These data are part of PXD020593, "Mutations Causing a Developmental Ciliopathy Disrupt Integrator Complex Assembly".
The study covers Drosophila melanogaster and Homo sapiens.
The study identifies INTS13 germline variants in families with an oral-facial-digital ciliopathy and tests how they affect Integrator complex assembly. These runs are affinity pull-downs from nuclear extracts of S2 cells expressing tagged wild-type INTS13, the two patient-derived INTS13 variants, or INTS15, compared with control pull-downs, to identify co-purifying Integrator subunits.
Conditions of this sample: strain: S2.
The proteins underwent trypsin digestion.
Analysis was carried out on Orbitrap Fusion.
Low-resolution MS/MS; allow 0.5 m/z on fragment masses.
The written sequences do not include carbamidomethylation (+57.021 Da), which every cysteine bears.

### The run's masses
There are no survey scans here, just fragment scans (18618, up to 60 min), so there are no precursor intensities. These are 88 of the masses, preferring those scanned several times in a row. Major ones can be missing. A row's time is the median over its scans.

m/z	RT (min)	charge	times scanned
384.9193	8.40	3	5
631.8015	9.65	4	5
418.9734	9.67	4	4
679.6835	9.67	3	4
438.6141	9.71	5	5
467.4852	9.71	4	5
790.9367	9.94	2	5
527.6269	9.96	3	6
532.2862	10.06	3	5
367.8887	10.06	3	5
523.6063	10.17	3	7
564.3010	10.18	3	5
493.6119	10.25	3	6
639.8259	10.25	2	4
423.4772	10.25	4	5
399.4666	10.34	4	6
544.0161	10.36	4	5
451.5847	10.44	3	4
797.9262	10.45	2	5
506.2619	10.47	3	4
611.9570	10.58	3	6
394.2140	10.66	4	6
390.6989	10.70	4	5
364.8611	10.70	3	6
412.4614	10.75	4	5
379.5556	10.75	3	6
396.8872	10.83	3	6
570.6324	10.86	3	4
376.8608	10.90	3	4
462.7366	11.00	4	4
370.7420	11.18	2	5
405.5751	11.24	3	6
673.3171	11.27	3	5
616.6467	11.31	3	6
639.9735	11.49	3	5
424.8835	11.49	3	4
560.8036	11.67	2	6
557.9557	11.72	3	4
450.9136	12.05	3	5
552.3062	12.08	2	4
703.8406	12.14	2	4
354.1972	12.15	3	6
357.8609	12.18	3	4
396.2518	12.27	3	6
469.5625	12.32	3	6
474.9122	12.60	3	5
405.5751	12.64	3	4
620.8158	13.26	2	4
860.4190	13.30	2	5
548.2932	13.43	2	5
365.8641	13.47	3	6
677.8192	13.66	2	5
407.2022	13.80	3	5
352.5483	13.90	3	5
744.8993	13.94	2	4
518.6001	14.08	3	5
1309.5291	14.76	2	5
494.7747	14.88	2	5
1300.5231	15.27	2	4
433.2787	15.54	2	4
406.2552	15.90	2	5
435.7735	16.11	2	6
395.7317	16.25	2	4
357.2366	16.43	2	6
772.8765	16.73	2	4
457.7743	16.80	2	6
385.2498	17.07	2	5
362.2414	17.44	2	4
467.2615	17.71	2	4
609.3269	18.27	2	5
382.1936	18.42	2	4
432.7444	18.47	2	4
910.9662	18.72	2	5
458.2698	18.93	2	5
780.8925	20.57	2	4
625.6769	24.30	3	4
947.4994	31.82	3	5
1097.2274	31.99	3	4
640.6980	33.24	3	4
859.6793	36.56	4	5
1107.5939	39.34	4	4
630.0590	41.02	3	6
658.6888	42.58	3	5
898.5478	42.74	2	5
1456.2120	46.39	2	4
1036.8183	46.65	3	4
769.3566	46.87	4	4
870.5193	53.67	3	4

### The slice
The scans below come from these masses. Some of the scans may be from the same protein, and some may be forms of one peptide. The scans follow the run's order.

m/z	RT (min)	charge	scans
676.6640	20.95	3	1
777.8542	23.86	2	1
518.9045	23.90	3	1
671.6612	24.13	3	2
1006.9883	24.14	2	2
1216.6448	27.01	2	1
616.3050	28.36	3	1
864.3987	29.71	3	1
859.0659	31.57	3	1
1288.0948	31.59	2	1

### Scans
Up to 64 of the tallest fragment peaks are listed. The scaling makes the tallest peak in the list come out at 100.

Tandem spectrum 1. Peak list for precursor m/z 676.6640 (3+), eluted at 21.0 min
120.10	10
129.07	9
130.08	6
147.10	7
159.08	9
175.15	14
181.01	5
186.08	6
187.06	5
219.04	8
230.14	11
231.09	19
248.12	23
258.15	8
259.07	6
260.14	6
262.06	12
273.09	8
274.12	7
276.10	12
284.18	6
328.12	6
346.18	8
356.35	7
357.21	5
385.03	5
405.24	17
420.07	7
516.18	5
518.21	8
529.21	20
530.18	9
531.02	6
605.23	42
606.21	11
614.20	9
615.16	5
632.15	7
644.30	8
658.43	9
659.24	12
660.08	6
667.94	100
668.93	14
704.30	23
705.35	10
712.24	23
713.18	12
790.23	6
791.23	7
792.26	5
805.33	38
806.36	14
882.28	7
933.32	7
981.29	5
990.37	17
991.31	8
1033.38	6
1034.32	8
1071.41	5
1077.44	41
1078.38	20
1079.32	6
Sequence: NM(ox)VSVWNNGQGIPVTMHK
Conf.: good
Lower-ranked matches: nothing close
Source protein: DNA topoisomerase 2 (Top2, P15348)
Annotation:
120.10	10 unknown
129.07	9 y1-H2O
130.08	6 unknown
147.10	7 y1
159.08	9 imm W
175.15	14 unknown
181.01	5 unknown
186.08	6 unknown
187.06	5 unknown
219.04	8 unknown
230.14	11 unknown
231.09	19 unknown
248.12	23 unknown
258.15	8 unknown
259.07	6 unknown
260.14	6 unknown
262.06	12 b2
273.09	8 unknown
274.12	7 unknown
276.10	12 unknown
284.18	6 y2
328.12	6 unknown
346.18	8 unknown
356.35	7 unknown
357.21	5 unknown
385.03	5 unknown
405.24	17 unknown
420.07	7 unknown
516.18	5 y4
518.21	8 unknown
529.21	20 b5-H2O
530.18	9 b5-H2O isotope
531.02	6 unknown
605.23	42 unknown
606.21	11 unknown
614.20	9 unknown
615.16	5 unknown
632.15	7 unknown
644.30	8 unknown
658.43	9 unknown
659.24	12 b12++
660.08	6 unknown
667.94	100 unknown
668.93	14 unknown
704.30	23 unknown
705.35	10 unknown
712.24	23 y6
713.18	12 y6 isotope
790.23	6 unknown
791.23	7 y14++
792.26	5 unknown
805.33	38 unknown
806.36	14 unknown
882.28	7 unknown
933.32	7 unknown
981.29	5 unknown
990.37	17 unknown
991.31	8 unknown
1033.38	6 unknown
1034.32	8 unknown
1071.41	5 unknown
1077.44	41 unknown
1078.38	20 unknown
1079.32	6 unknown

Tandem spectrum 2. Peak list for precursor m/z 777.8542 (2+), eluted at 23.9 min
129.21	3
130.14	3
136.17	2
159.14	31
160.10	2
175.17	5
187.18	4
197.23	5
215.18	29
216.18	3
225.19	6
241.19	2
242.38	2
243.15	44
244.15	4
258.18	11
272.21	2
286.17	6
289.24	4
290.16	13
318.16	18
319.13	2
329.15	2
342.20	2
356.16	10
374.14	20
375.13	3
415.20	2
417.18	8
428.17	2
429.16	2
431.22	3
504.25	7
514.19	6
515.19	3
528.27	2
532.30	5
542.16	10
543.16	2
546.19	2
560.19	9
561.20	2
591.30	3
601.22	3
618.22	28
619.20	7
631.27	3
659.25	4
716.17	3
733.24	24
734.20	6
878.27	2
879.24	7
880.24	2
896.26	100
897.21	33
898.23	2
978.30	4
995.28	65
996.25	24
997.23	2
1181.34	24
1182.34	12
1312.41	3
Sequence: ELMWVYDNSQNR
Conf.: firm
Lower-ranked matches: nothing close
Source protein: DNA topoisomerase 2 (Top2, P15348)
Annotation:
129.21	3 unknown
130.14	3 unknown
136.17	2 unknown
159.14	31 imm W
160.10	2 unknown
175.17	5 y1
187.18	4 unknown
197.23	5 unknown
215.18	29 a2
216.18	3 unknown
225.19	6 b2-H2O
241.19	2 unknown
242.38	2 unknown
243.15	44 b2
244.15	4 unknown
258.18	11 unknown
272.21	2 unknown
286.17	6 unknown
289.24	4 y2
290.16	13 unknown
318.16	18 unknown
319.13	2 unknown
329.15	2 unknown
342.20	2 unknown
356.16	10 b3-H2O
374.14	20 b3
375.13	3 b3 isotope
415.20	2 unknown
417.18	8 y3
428.17	2 unknown
429.16	2 unknown
431.22	3 unknown
504.25	7 y4
514.19	6 unknown
515.19	3 unknown
528.27	2 unknown
532.30	5 a4
542.16	10 b4-H2O
543.16	2 unknown
546.19	2 unknown
560.19	9 b4
561.20	2 b4 isotope
591.30	3 y9++
601.22	3 y5-NH3
618.22	28 y5
619.20	7 y5 isotope
631.27	3 a5
659.25	4 b5
716.17	3 y6-NH3
733.24	24 y6
734.20	6 y6 isotope
878.27	2 y7-H2O
879.24	7 y7-NH3
880.24	2 y7-NH3 isotope
896.26	100 y7
897.21	33 y7 isotope
898.23	2 unknown
978.30	4 y8-NH3
995.28	65 y8
996.25	24 y8 isotope
997.23	2 unknown
1181.34	24 y9
1182.34	12 y9 isotope
1312.41	3 unknown

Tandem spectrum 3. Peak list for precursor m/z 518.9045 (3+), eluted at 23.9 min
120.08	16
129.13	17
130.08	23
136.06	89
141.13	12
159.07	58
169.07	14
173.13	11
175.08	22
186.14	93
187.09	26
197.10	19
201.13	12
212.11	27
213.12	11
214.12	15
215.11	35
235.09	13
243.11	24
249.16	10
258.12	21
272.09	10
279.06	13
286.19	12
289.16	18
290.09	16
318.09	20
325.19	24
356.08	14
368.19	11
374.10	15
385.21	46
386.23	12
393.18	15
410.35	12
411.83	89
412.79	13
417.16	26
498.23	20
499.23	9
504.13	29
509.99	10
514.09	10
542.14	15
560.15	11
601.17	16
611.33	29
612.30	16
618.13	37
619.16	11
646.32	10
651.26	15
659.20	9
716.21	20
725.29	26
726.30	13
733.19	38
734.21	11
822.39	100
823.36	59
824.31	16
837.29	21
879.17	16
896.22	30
The same neutral mass as scan 2, in a different charge state and at about the same time. The peaks in common include that scan's b5, y1, y2, y3, y4, y5, y6 and y7.
Sequence: ELMWVYDNSQNR
Conf.: firm
Lower-ranked matches: nothing close
Source protein: DNA topoisomerase 2 (Top2, P15348)
Annotation:
120.08	16 unknown
129.13	17 unknown
130.08	23 unknown
136.06	89 imm Y
141.13	12 unknown
159.07	58 imm W
169.07	14 unknown
173.13	11 unknown
175.08	22 y1
186.14	93 unknown
187.09	26 unknown
197.10	19 unknown
201.13	12 unknown
212.11	27 unknown
213.12	11 unknown
214.12	15 unknown
215.11	35 a2
235.09	13 unknown
243.11	24 b2
249.16	10 unknown
258.12	21 unknown
272.09	10 y2-NH3
279.06	13 unknown
286.19	12 unknown
289.16	18 y2
290.09	16 unknown
318.09	20 unknown
325.19	24 unknown
356.08	14 b3-H2O
368.19	11 unknown
374.10	15 b3
385.21	46 unknown
386.23	12 unknown
393.18	15 unknown
410.35	12 unknown
411.83	89 b6++
412.79	13 unknown
417.16	26 y3
498.23	20 y8++
499.23	9 unknown
504.13	29 y4
509.99	10 unknown
514.09	10 unknown
542.14	15 b4-H2O
560.15	11 b4
601.17	16 y5-NH3
611.33	29 unknown
612.30	16 unknown
618.13	37 y5
619.16	11 y5 isotope
646.32	10 unknown
651.26	15 unknown
659.20	9 b5
716.21	20 unknown
725.29	26 unknown
726.30	13 unknown
733.19	38 y6
734.21	11 y6 isotope
822.39	100 b6
823.36	59 b6 isotope
824.31	16 unknown
837.29	21 unknown
879.17	16 unknown
896.22	30 y7

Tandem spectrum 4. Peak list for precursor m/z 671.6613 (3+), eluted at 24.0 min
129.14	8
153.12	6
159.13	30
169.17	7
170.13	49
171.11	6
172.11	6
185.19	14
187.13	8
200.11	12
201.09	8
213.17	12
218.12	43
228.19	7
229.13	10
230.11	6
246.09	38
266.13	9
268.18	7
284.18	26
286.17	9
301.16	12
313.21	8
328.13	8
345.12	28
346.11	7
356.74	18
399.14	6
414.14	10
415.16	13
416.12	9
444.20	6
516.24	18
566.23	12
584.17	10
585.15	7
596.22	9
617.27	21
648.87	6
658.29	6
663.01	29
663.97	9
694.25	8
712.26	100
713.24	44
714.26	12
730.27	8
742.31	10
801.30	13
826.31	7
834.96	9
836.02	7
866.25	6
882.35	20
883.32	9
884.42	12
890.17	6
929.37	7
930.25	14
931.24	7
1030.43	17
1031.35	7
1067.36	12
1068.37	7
Compared with scan 1, the neutral mass is about 15.01 Da lighter. Shared peaks include that scan's y2, y4 and y6.
Sequence: NMVSVWNN(deam)GQGIPVTMHK
Conf.: fair
Lower-ranked matches: NMVSVWN(deam)NGQGIPVTMHK, speculative
Source protein: DNA topoisomerase 2 (Top2, P15348)
Annotation (top candidate):
129.14	8 y1-H2O
153.12	6 unknown
159.13	30 imm W
169.17	7 unknown
170.13	49 unknown
171.11	6 unknown
172.11	6 unknown
185.19	14 unknown
187.13	8 unknown
200.11	12 unknown
201.09	8 unknown
213.17	12 unknown
218.12	43 a2
228.19	7 unknown
229.13	10 unknown
230.11	6 unknown
246.09	38 b2
266.13	9 y2-H2O or b5++
268.18	7 unknown
284.18	26 y2
286.17	9 unknown
301.16	12 unknown
313.21	8 unknown
328.13	8 b3-NH3
345.12	28 b3
346.11	7 unknown
356.74	18 y6++ or y10+++
399.14	6 unknown
414.14	10 b4-H2O
415.16	13 y3
416.12	9 unknown
444.20	6 unknown
516.24	18 y4
566.23	12 b10++
584.17	10 unknown
585.15	7 unknown
596.22	9 unknown
617.27	21 unknown
648.87	6 y12++
658.29	6 unknown
663.01	29 unknown
663.97	9 unknown
694.25	8 y6-H2O
712.26	100 y6
713.24	44 y6 isotope
714.26	12 unknown
730.27	8 unknown
742.31	10 y13++
801.30	13 unknown
826.31	7 unknown
834.96	9 y15++
836.02	7 unknown
866.25	6 unknown
882.35	20 y8
883.32	9 y8 isotope
884.42	12 y16++
890.17	6 unknown
929.37	7 b8-NH3
930.25	14 unknown
931.24	7 unknown
1030.43	17 unknown
1031.35	7 unknown
1067.36	12 unknown
1068.37	7 unknown

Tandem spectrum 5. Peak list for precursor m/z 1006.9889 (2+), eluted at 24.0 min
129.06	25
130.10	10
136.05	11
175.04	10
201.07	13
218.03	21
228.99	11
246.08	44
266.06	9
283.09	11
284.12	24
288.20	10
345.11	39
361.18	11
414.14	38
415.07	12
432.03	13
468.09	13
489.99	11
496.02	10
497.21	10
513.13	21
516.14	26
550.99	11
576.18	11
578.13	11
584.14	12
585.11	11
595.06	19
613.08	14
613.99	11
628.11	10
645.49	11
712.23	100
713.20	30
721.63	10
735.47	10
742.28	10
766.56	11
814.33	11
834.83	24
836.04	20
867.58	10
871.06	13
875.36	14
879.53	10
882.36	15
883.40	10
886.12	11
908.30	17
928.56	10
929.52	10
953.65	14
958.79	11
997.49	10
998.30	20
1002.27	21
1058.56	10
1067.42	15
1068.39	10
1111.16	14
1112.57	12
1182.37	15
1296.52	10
Against scan 1, the neutral mass is about 15.01 Da lighter. The peaks in common include that scan's y2, y4 and y6.
Sequence: NMVSVWNN(deam)GQGIPVTMHK
Conf.: good
Lower-ranked matches: nothing close
Source protein: DNA topoisomerase 2 (Top2, P15348)
Annotation:
129.06	25 y1-H2O
130.10	10 unknown
136.05	11 unknown
175.04	10 unknown
201.07	13 unknown
218.03	21 a2
228.99	11 b2-NH3
246.08	44 b2
266.06	9 y2-H2O
283.09	11 unknown
284.12	24 y2
288.20	10 unknown
345.11	39 b3
361.18	11 unknown
414.14	38 b4-H2O
415.07	12 y3 or b4-NH3
432.03	13 b4
468.09	13 unknown
489.99	11 unknown
496.02	10 unknown
497.21	10 unknown
513.13	21 b5-H2O
516.14	26 y4
550.99	11 unknown
576.18	11 unknown
578.13	11 unknown
584.14	12 unknown
585.11	11 unknown
595.06	19 unknown
613.08	14 unknown
613.99	11 unknown
628.11	10 unknown
645.49	11 unknown
712.23	100 y6
713.20	30 y6 isotope
721.63	10 unknown
735.47	10 unknown
742.28	10 unknown
766.56	11 unknown
814.33	11 b7-NH3
834.83	24 y15++
836.04	20 unknown
867.58	10 unknown
871.06	13 unknown
875.36	14 unknown
879.53	10 unknown
882.36	15 y8
883.40	10 y8 isotope
886.12	11 unknown
908.30	17 unknown
928.56	10 unknown
929.52	10 unknown
953.65	14 unknown
958.79	11 unknown
997.49	10 unknown
998.30	20 unknown
1002.27	21 unknown
1058.56	10 unknown
1067.42	15 y10
1068.39	10 y10 isotope
1111.16	14 unknown
1112.57	12 unknown
1182.37	15 y11
1296.52	10 y12

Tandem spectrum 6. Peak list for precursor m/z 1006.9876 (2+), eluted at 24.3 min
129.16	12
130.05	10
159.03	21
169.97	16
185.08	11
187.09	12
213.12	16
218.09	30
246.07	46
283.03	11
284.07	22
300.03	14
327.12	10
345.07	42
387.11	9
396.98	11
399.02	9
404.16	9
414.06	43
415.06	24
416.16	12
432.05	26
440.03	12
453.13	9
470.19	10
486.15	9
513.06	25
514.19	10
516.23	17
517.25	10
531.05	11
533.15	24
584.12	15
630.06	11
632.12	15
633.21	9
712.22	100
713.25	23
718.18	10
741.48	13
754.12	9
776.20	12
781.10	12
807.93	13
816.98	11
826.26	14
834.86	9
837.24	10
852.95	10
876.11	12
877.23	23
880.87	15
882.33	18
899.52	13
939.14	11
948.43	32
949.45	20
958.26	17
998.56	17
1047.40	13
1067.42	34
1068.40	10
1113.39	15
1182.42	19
The same precursor as scan 5 and at about the same time. The peaks in common include scan 5's b4, y2, y4, y6, y8, y10, y11 and y15++.
Sequence: NMVSVWNN(deam)GQGIPVTMHK
Conf.: good
Lower-ranked matches: nothing close
Source protein: DNA topoisomerase 2 (Top2, P15348)
Annotation:
129.16	12 unknown
130.05	10 unknown
159.03	21 imm W
169.97	16 unknown
185.08	11 unknown
187.09	12 unknown
213.12	16 unknown
218.09	30 a2
246.07	46 b2
283.03	11 unknown
284.07	22 y2
300.03	14 unknown
327.12	10 unknown
345.07	42 b3
387.11	9 unknown
396.98	11 y3-H2O
399.02	9 unknown
404.16	9 a4
414.06	43 b4-H2O
415.06	24 y3 or b4-NH3
416.16	12 unknown
432.05	26 b4
440.03	12 unknown
453.13	9 unknown
470.19	10 unknown
486.15	9 unknown
513.06	25 b5-H2O
514.19	10 unknown
516.23	17 y4
517.25	10 unknown
531.05	11 b5
533.15	24 unknown
584.12	15 unknown
630.06	11 unknown
632.12	15 unknown
633.21	9 unknown
712.22	100 y6
713.25	23 y6 isotope
718.18	10 unknown
741.48	13 unknown
754.12	9 unknown
776.20	12 unknown
781.10	12 unknown
807.93	13 unknown
816.98	11 unknown
826.26	14 unknown
834.86	9 y15++
837.24	10 unknown
852.95	10 unknown
876.11	12 unknown
877.23	23 unknown
880.87	15 unknown
882.33	18 y8
899.52	13 unknown
939.14	11 unknown
948.43	32 unknown
949.45	20 unknown
958.26	17 unknown
998.56	17 unknown
1047.40	13 unknown
1067.42	34 y10
1068.40	10 y10 isotope
1113.39	15 b10-H2O
1182.42	19 y11

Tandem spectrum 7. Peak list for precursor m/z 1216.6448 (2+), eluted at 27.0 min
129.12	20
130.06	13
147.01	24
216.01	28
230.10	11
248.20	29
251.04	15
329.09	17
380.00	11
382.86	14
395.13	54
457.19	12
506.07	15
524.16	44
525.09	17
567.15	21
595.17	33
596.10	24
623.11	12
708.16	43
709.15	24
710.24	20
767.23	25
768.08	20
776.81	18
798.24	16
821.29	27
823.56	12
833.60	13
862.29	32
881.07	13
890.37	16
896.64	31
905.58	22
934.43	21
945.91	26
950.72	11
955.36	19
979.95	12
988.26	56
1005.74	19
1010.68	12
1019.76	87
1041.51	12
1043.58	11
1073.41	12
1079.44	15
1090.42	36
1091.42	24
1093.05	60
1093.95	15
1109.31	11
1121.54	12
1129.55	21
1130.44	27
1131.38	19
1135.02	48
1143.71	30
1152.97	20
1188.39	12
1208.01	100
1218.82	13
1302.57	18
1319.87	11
Sequence: SQLEHILLRPDSYIGSVEFTK
Conf.: firm
Lower-ranked matches: nothing close
Source protein: DNA topoisomerase 2 (Top2, P15348)
Annotation:
129.12	20 unknown
130.06	13 unknown
147.01	24 y1
216.01	28 b2
230.10	11 unknown
248.20	29 y2
251.04	15 unknown
329.09	17 b3
380.00	11 unknown
382.86	14 unknown
395.13	54 y3
457.19	12 unknown
506.07	15 unknown
524.16	44 y4
525.09	17 y4 isotope
567.15	21 a5
595.17	33 b5
596.10	24 unknown
623.11	12 y5 or y11++
708.16	43 b6
709.15	24 b6 isotope
710.24	20 y6
767.23	25 y7
768.08	20 unknown
776.81	18 b13++
798.24	16 unknown
821.29	27 b7
823.56	12 unknown
833.60	13 unknown
862.29	32 unknown
881.07	13 unknown
890.37	16 unknown
896.64	31 unknown
905.58	22 unknown
934.43	21 b8
945.91	26 unknown
950.72	11 unknown
955.36	19 unknown
979.95	12 unknown
988.26	56 y17++
1005.74	19 unknown
1010.68	12 unknown
1019.76	87 b18++
1041.51	12 unknown
1043.58	11 y9 or y18-H2O++
1073.41	12 b9-NH3
1079.44	15 unknown
1090.42	36 b9
1091.42	24 b9 isotope
1093.05	60 b19++
1093.95	15 unknown
1109.31	11 unknown
1121.54	12 unknown
1129.55	21 unknown
1130.44	27 y10
1131.38	19 y10 isotope
1135.02	48 unknown
1143.71	30 b20++
1152.97	20 unknown
1188.39	12 unknown
1208.01	100 precursor-H2O++
1218.82	13 unknown
1302.57	18 b11
1319.87	11 unknown

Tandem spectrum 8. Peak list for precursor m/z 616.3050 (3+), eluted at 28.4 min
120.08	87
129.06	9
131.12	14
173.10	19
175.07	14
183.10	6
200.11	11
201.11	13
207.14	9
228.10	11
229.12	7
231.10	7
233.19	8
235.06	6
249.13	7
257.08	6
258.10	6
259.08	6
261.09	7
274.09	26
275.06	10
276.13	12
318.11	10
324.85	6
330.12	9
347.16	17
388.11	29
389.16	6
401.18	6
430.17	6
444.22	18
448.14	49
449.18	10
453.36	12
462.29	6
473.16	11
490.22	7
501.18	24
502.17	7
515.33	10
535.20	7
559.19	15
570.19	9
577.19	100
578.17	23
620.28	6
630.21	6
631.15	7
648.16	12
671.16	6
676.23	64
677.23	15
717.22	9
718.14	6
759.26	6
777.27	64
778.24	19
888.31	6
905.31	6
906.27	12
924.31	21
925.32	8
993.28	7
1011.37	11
Sequence: LCNIFSTSFTVETATR
Conf.: firm
Lower-ranked matches: nothing close
Source protein: DNA topoisomerase 2 (Top2, P15348)
Annotation:
120.08	87 imm F
129.06	9 unknown
131.12	14 unknown
173.10	19 unknown
175.07	14 y1
183.10	6 unknown
200.11	11 unknown
201.11	13 unknown
207.14	9 unknown
228.10	11 unknown
229.12	7 unknown
231.10	7 unknown
233.19	8 unknown
235.06	6 unknown
249.13	7 unknown
257.08	6 unknown
258.10	6 unknown
259.08	6 unknown
261.09	7 unknown
274.09	26 b2
275.06	10 unknown
276.13	12 y2
318.11	10 unknown
324.85	6 unknown
330.12	9 y3-NH3
347.16	17 y3
388.11	29 b3
389.16	6 unknown
401.18	6 unknown
430.17	6 y4-H2O
444.22	18 unknown
448.14	49 y4
449.18	10 y4 isotope
453.36	12 b8-H2O++
462.29	6 b8++
473.16	11 a4
490.22	7 unknown
501.18	24 b4
502.17	7 b4 isotope
515.33	10 unknown
535.20	7 unknown
559.19	15 y5-H2O
570.19	9 unknown
577.19	100 y5
578.17	23 y5 isotope
620.28	6 a5
630.21	6 b5-H2O
631.15	7 b5-NH3
648.16	12 b5
671.16	6 unknown
676.23	64 y6
677.23	15 y6 isotope
717.22	9 b6-H2O
718.14	6 unknown
759.26	6 y7-H2O
777.27	64 y7
778.24	19 y7 isotope
888.31	6 unknown
905.31	6 b8-H2O
906.27	12 unknown
924.31	21 y8
925.32	8 y8 isotope
993.28	7 unknown
1011.37	11 y9

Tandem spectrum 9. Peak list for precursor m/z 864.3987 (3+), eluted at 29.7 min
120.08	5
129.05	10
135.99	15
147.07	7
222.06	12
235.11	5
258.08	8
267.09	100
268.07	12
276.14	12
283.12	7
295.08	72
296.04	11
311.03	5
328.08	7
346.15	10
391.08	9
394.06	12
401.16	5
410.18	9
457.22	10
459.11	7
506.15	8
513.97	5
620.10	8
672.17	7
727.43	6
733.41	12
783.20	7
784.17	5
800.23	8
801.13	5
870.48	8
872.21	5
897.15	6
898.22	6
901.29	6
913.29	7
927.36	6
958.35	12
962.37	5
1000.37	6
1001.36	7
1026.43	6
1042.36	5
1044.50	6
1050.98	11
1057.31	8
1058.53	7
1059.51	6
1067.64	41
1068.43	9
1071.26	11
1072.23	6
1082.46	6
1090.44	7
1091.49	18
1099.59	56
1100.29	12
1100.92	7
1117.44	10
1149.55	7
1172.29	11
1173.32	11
Sequence: MYVPTM(ox)IFGHLLTSSNYNDDEK
Conf.: firm
Lower-ranked matches: nothing close
Source protein: DNA topoisomerase 2 (Top2, P15348)
Annotation:
120.08	5 imm F
129.05	10 y1-H2O
135.99	15 imm Y
147.07	7 y1
222.06	12 unknown
235.11	5 unknown
258.08	8 y2-H2O
267.09	100 a2
268.07	12 unknown
276.14	12 y2
283.12	7 unknown
295.08	72 b2
296.04	11 unknown
311.03	5 unknown
328.08	7 unknown
346.15	10 unknown
391.08	9 y3
394.06	12 b3
401.16	5 unknown
410.18	9 unknown
457.22	10 unknown
459.11	7 unknown
506.15	8 y4
513.97	5 unknown
620.10	8 y5
672.17	7 unknown
727.43	6 unknown
733.41	12 y19+++
783.20	7 y6
784.17	5 unknown
800.23	8 unknown
801.13	5 unknown
870.48	8 y15++
872.21	5 unknown
897.15	6 y7
898.22	6 unknown
901.29	6 unknown
913.29	7 unknown
927.36	6 unknown
958.35	12 unknown
962.37	5 unknown
1000.37	6 y17++
1001.36	7 unknown
1026.43	6 unknown
1042.36	5 unknown
1044.50	6 unknown
1050.98	11 y18++
1057.31	8 unknown
1058.53	7 unknown
1059.51	6 unknown
1067.64	41 unknown
1068.43	9 unknown
1071.26	11 y9
1072.23	6 y9 isotope
1082.46	6 unknown
1090.44	7 unknown
1091.49	18 unknown
1099.59	56 y19++
1100.29	12 unknown
1100.92	7 b19++
1117.44	10 unknown
1149.55	7 unknown
1172.29	11 y10
1173.32	11 unknown

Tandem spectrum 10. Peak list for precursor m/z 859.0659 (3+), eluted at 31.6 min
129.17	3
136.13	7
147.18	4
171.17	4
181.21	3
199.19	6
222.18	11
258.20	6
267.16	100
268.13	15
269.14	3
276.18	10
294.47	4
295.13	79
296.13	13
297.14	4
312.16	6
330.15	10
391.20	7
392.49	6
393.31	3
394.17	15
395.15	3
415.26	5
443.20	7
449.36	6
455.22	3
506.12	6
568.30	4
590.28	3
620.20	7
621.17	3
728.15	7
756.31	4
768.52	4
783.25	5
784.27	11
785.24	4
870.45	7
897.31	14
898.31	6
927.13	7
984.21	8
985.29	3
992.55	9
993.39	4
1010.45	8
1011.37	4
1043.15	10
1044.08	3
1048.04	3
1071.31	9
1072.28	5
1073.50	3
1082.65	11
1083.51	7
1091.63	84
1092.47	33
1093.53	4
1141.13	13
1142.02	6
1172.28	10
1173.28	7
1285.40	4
Relative to scan 9, this peptide measures about 16.00 Da lighter. The peaks in common include scan 9's y3, y4, y5, y6, y7, y9, y10 and y15++. Moved by the same mass, divided by the ion's charge: that scan's y17++ to 992.55, y18++ to 1043.15, y19++ to 1091.63.
Sequence: MYVPTMIFGHLLTSSNYNDDEK
Conf.: firm
Lower-ranked matches: nothing close
Source protein: DNA topoisomerase 2 (Top2, P15348)
Annotation:
129.17	3 unknown
136.13	7 imm Y
147.18	4 y1
171.17	4 unknown
181.21	3 unknown
199.19	6 unknown
222.18	11 unknown
258.20	6 unknown
267.16	100 a2
268.13	15 unknown
269.14	3 unknown
276.18	10 y2
294.47	4 unknown
295.13	79 b2
296.13	13 unknown
297.14	4 unknown
312.16	6 unknown
330.15	10 unknown
391.20	7 y3
392.49	6 unknown
393.31	3 unknown
394.17	15 b3
395.15	3 b3 isotope
415.26	5 unknown
443.20	7 unknown
449.36	6 unknown
455.22	3 unknown
506.12	6 y4
568.30	4 unknown
590.28	3 unknown
620.20	7 y5
621.17	3 y5 isotope
728.15	7 unknown
756.31	4 unknown
768.52	4 y13++
783.25	5 y6
784.27	11 unknown
785.24	4 unknown
870.45	7 y15++
897.31	14 y7
898.31	6 y7 isotope
927.13	7 y16++
984.21	8 unknown
985.29	3 unknown
992.55	9 y17++
993.39	4 unknown
1010.45	8 unknown
1011.37	4 unknown
1043.15	10 y18++
1044.08	3 unknown
1048.04	3 unknown
1071.31	9 y9
1072.28	5 y9 isotope
1073.50	3 unknown
1082.65	11 y19-H2O++
1083.51	7 unknown
1091.63	84 y19++
1092.47	33 unknown
1093.53	4 unknown
1141.13	13 y20++
1142.02	6 unknown
1172.28	10 y10
1173.28	7 y10 isotope
1285.40	4 y11

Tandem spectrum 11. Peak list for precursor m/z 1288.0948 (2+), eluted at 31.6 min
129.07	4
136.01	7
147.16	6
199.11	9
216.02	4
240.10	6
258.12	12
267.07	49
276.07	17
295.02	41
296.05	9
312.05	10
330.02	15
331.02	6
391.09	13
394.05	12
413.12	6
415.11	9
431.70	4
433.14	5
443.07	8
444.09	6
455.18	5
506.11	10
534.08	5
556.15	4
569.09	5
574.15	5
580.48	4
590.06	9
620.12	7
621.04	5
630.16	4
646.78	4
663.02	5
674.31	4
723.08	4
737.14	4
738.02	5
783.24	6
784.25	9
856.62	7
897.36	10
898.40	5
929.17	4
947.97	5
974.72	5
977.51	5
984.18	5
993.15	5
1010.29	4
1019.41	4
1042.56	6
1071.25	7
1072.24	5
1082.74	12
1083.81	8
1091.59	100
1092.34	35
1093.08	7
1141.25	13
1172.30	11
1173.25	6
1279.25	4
Same neutral mass as scan 10, in a different charge state and at about the same time. The peaks in common include that scan's y4, y5, y6, y7, y9, y10, y19++ and y20++.
Sequence: MYVPTMIFGHLLTSSNYNDDEK
Conf.: firm
Lower-ranked matches: nothing close
Source protein: DNA topoisomerase 2 (Top2, P15348)
Annotation:
129.07	4 y1-H2O
136.01	7 imm Y
147.16	6 y1
199.11	9 unknown
216.02	4 unknown
240.10	6 unknown
258.12	12 y2-H2O
267.07	49 a2
276.07	17 y2
295.02	41 b2
296.05	9 unknown
312.05	10 unknown
330.02	15 unknown
331.02	6 unknown
391.09	13 y3
394.05	12 b3
413.12	6 unknown
415.11	9 unknown
431.70	4 unknown
433.14	5 unknown
443.07	8 unknown
444.09	6 unknown
455.18	5 unknown
506.11	10 y4
534.08	5 unknown
556.15	4 unknown
569.09	5 unknown
574.15	5 b5-H2O
580.48	4 unknown
590.06	9 unknown
620.12	7 y5
621.04	5 unknown
630.16	4 unknown
646.78	4 unknown
663.02	5 unknown
674.31	4 unknown
723.08	4 unknown
737.14	4 unknown
738.02	5 unknown
783.24	6 y6
784.25	9 unknown
856.62	7 unknown
897.36	10 y7
898.40	5 y7 isotope
929.17	4 unknown
947.97	5 unknown
974.72	5 unknown
977.51	5 unknown
984.18	5 y8
993.15	5 unknown
1010.29	4 unknown
1019.41	4 unknown
1042.56	6 unknown
1071.25	7 y9
1072.24	5 y9 isotope
1082.74	12 unknown
1083.81	8 unknown
1091.59	100 y19++
1092.34	35 unknown
1093.08	7 unknown
1141.25	13 y20++
1172.30	11 y10
1173.25	6 y10 isotope
1279.25	4 unknown

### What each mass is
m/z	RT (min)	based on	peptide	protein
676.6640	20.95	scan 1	NM(ox)VSVWNNGQGIPVTMHK	Top2
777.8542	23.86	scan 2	ELMWVYDNSQNR	Top2
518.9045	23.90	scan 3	ELMWVYDNSQNR	Top2
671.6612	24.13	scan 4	NMVSVWNN(deam)GQGIPVTMHK (site uncertain)	Top2
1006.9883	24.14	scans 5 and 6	NMVSVWNN(deam)GQGIPVTMHK	Top2
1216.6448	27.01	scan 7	SQLEHILLRPDSYIGSVEFTK	Top2
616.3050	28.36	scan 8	LCNIFSTSFTVETATR	Top2
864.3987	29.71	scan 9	MYVPTM(ox)IFGHLLTSSNYNDDEK	Top2
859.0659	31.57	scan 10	MYVPTMIFGHLLTSSNYNDDEK	Top2
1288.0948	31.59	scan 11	MYVPTMIFGHLLTSSNYNDDEK	Top2

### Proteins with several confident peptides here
- Scans 1, 2, 3, 4, 5, 6, 7, 8, 9, 10 and 11: 5 peptides of DNA topoisomerase 2 (Top2, P15348). These scans cover residues 18-50, 95-112, 116-137 and 150-165 of its 1447 residues.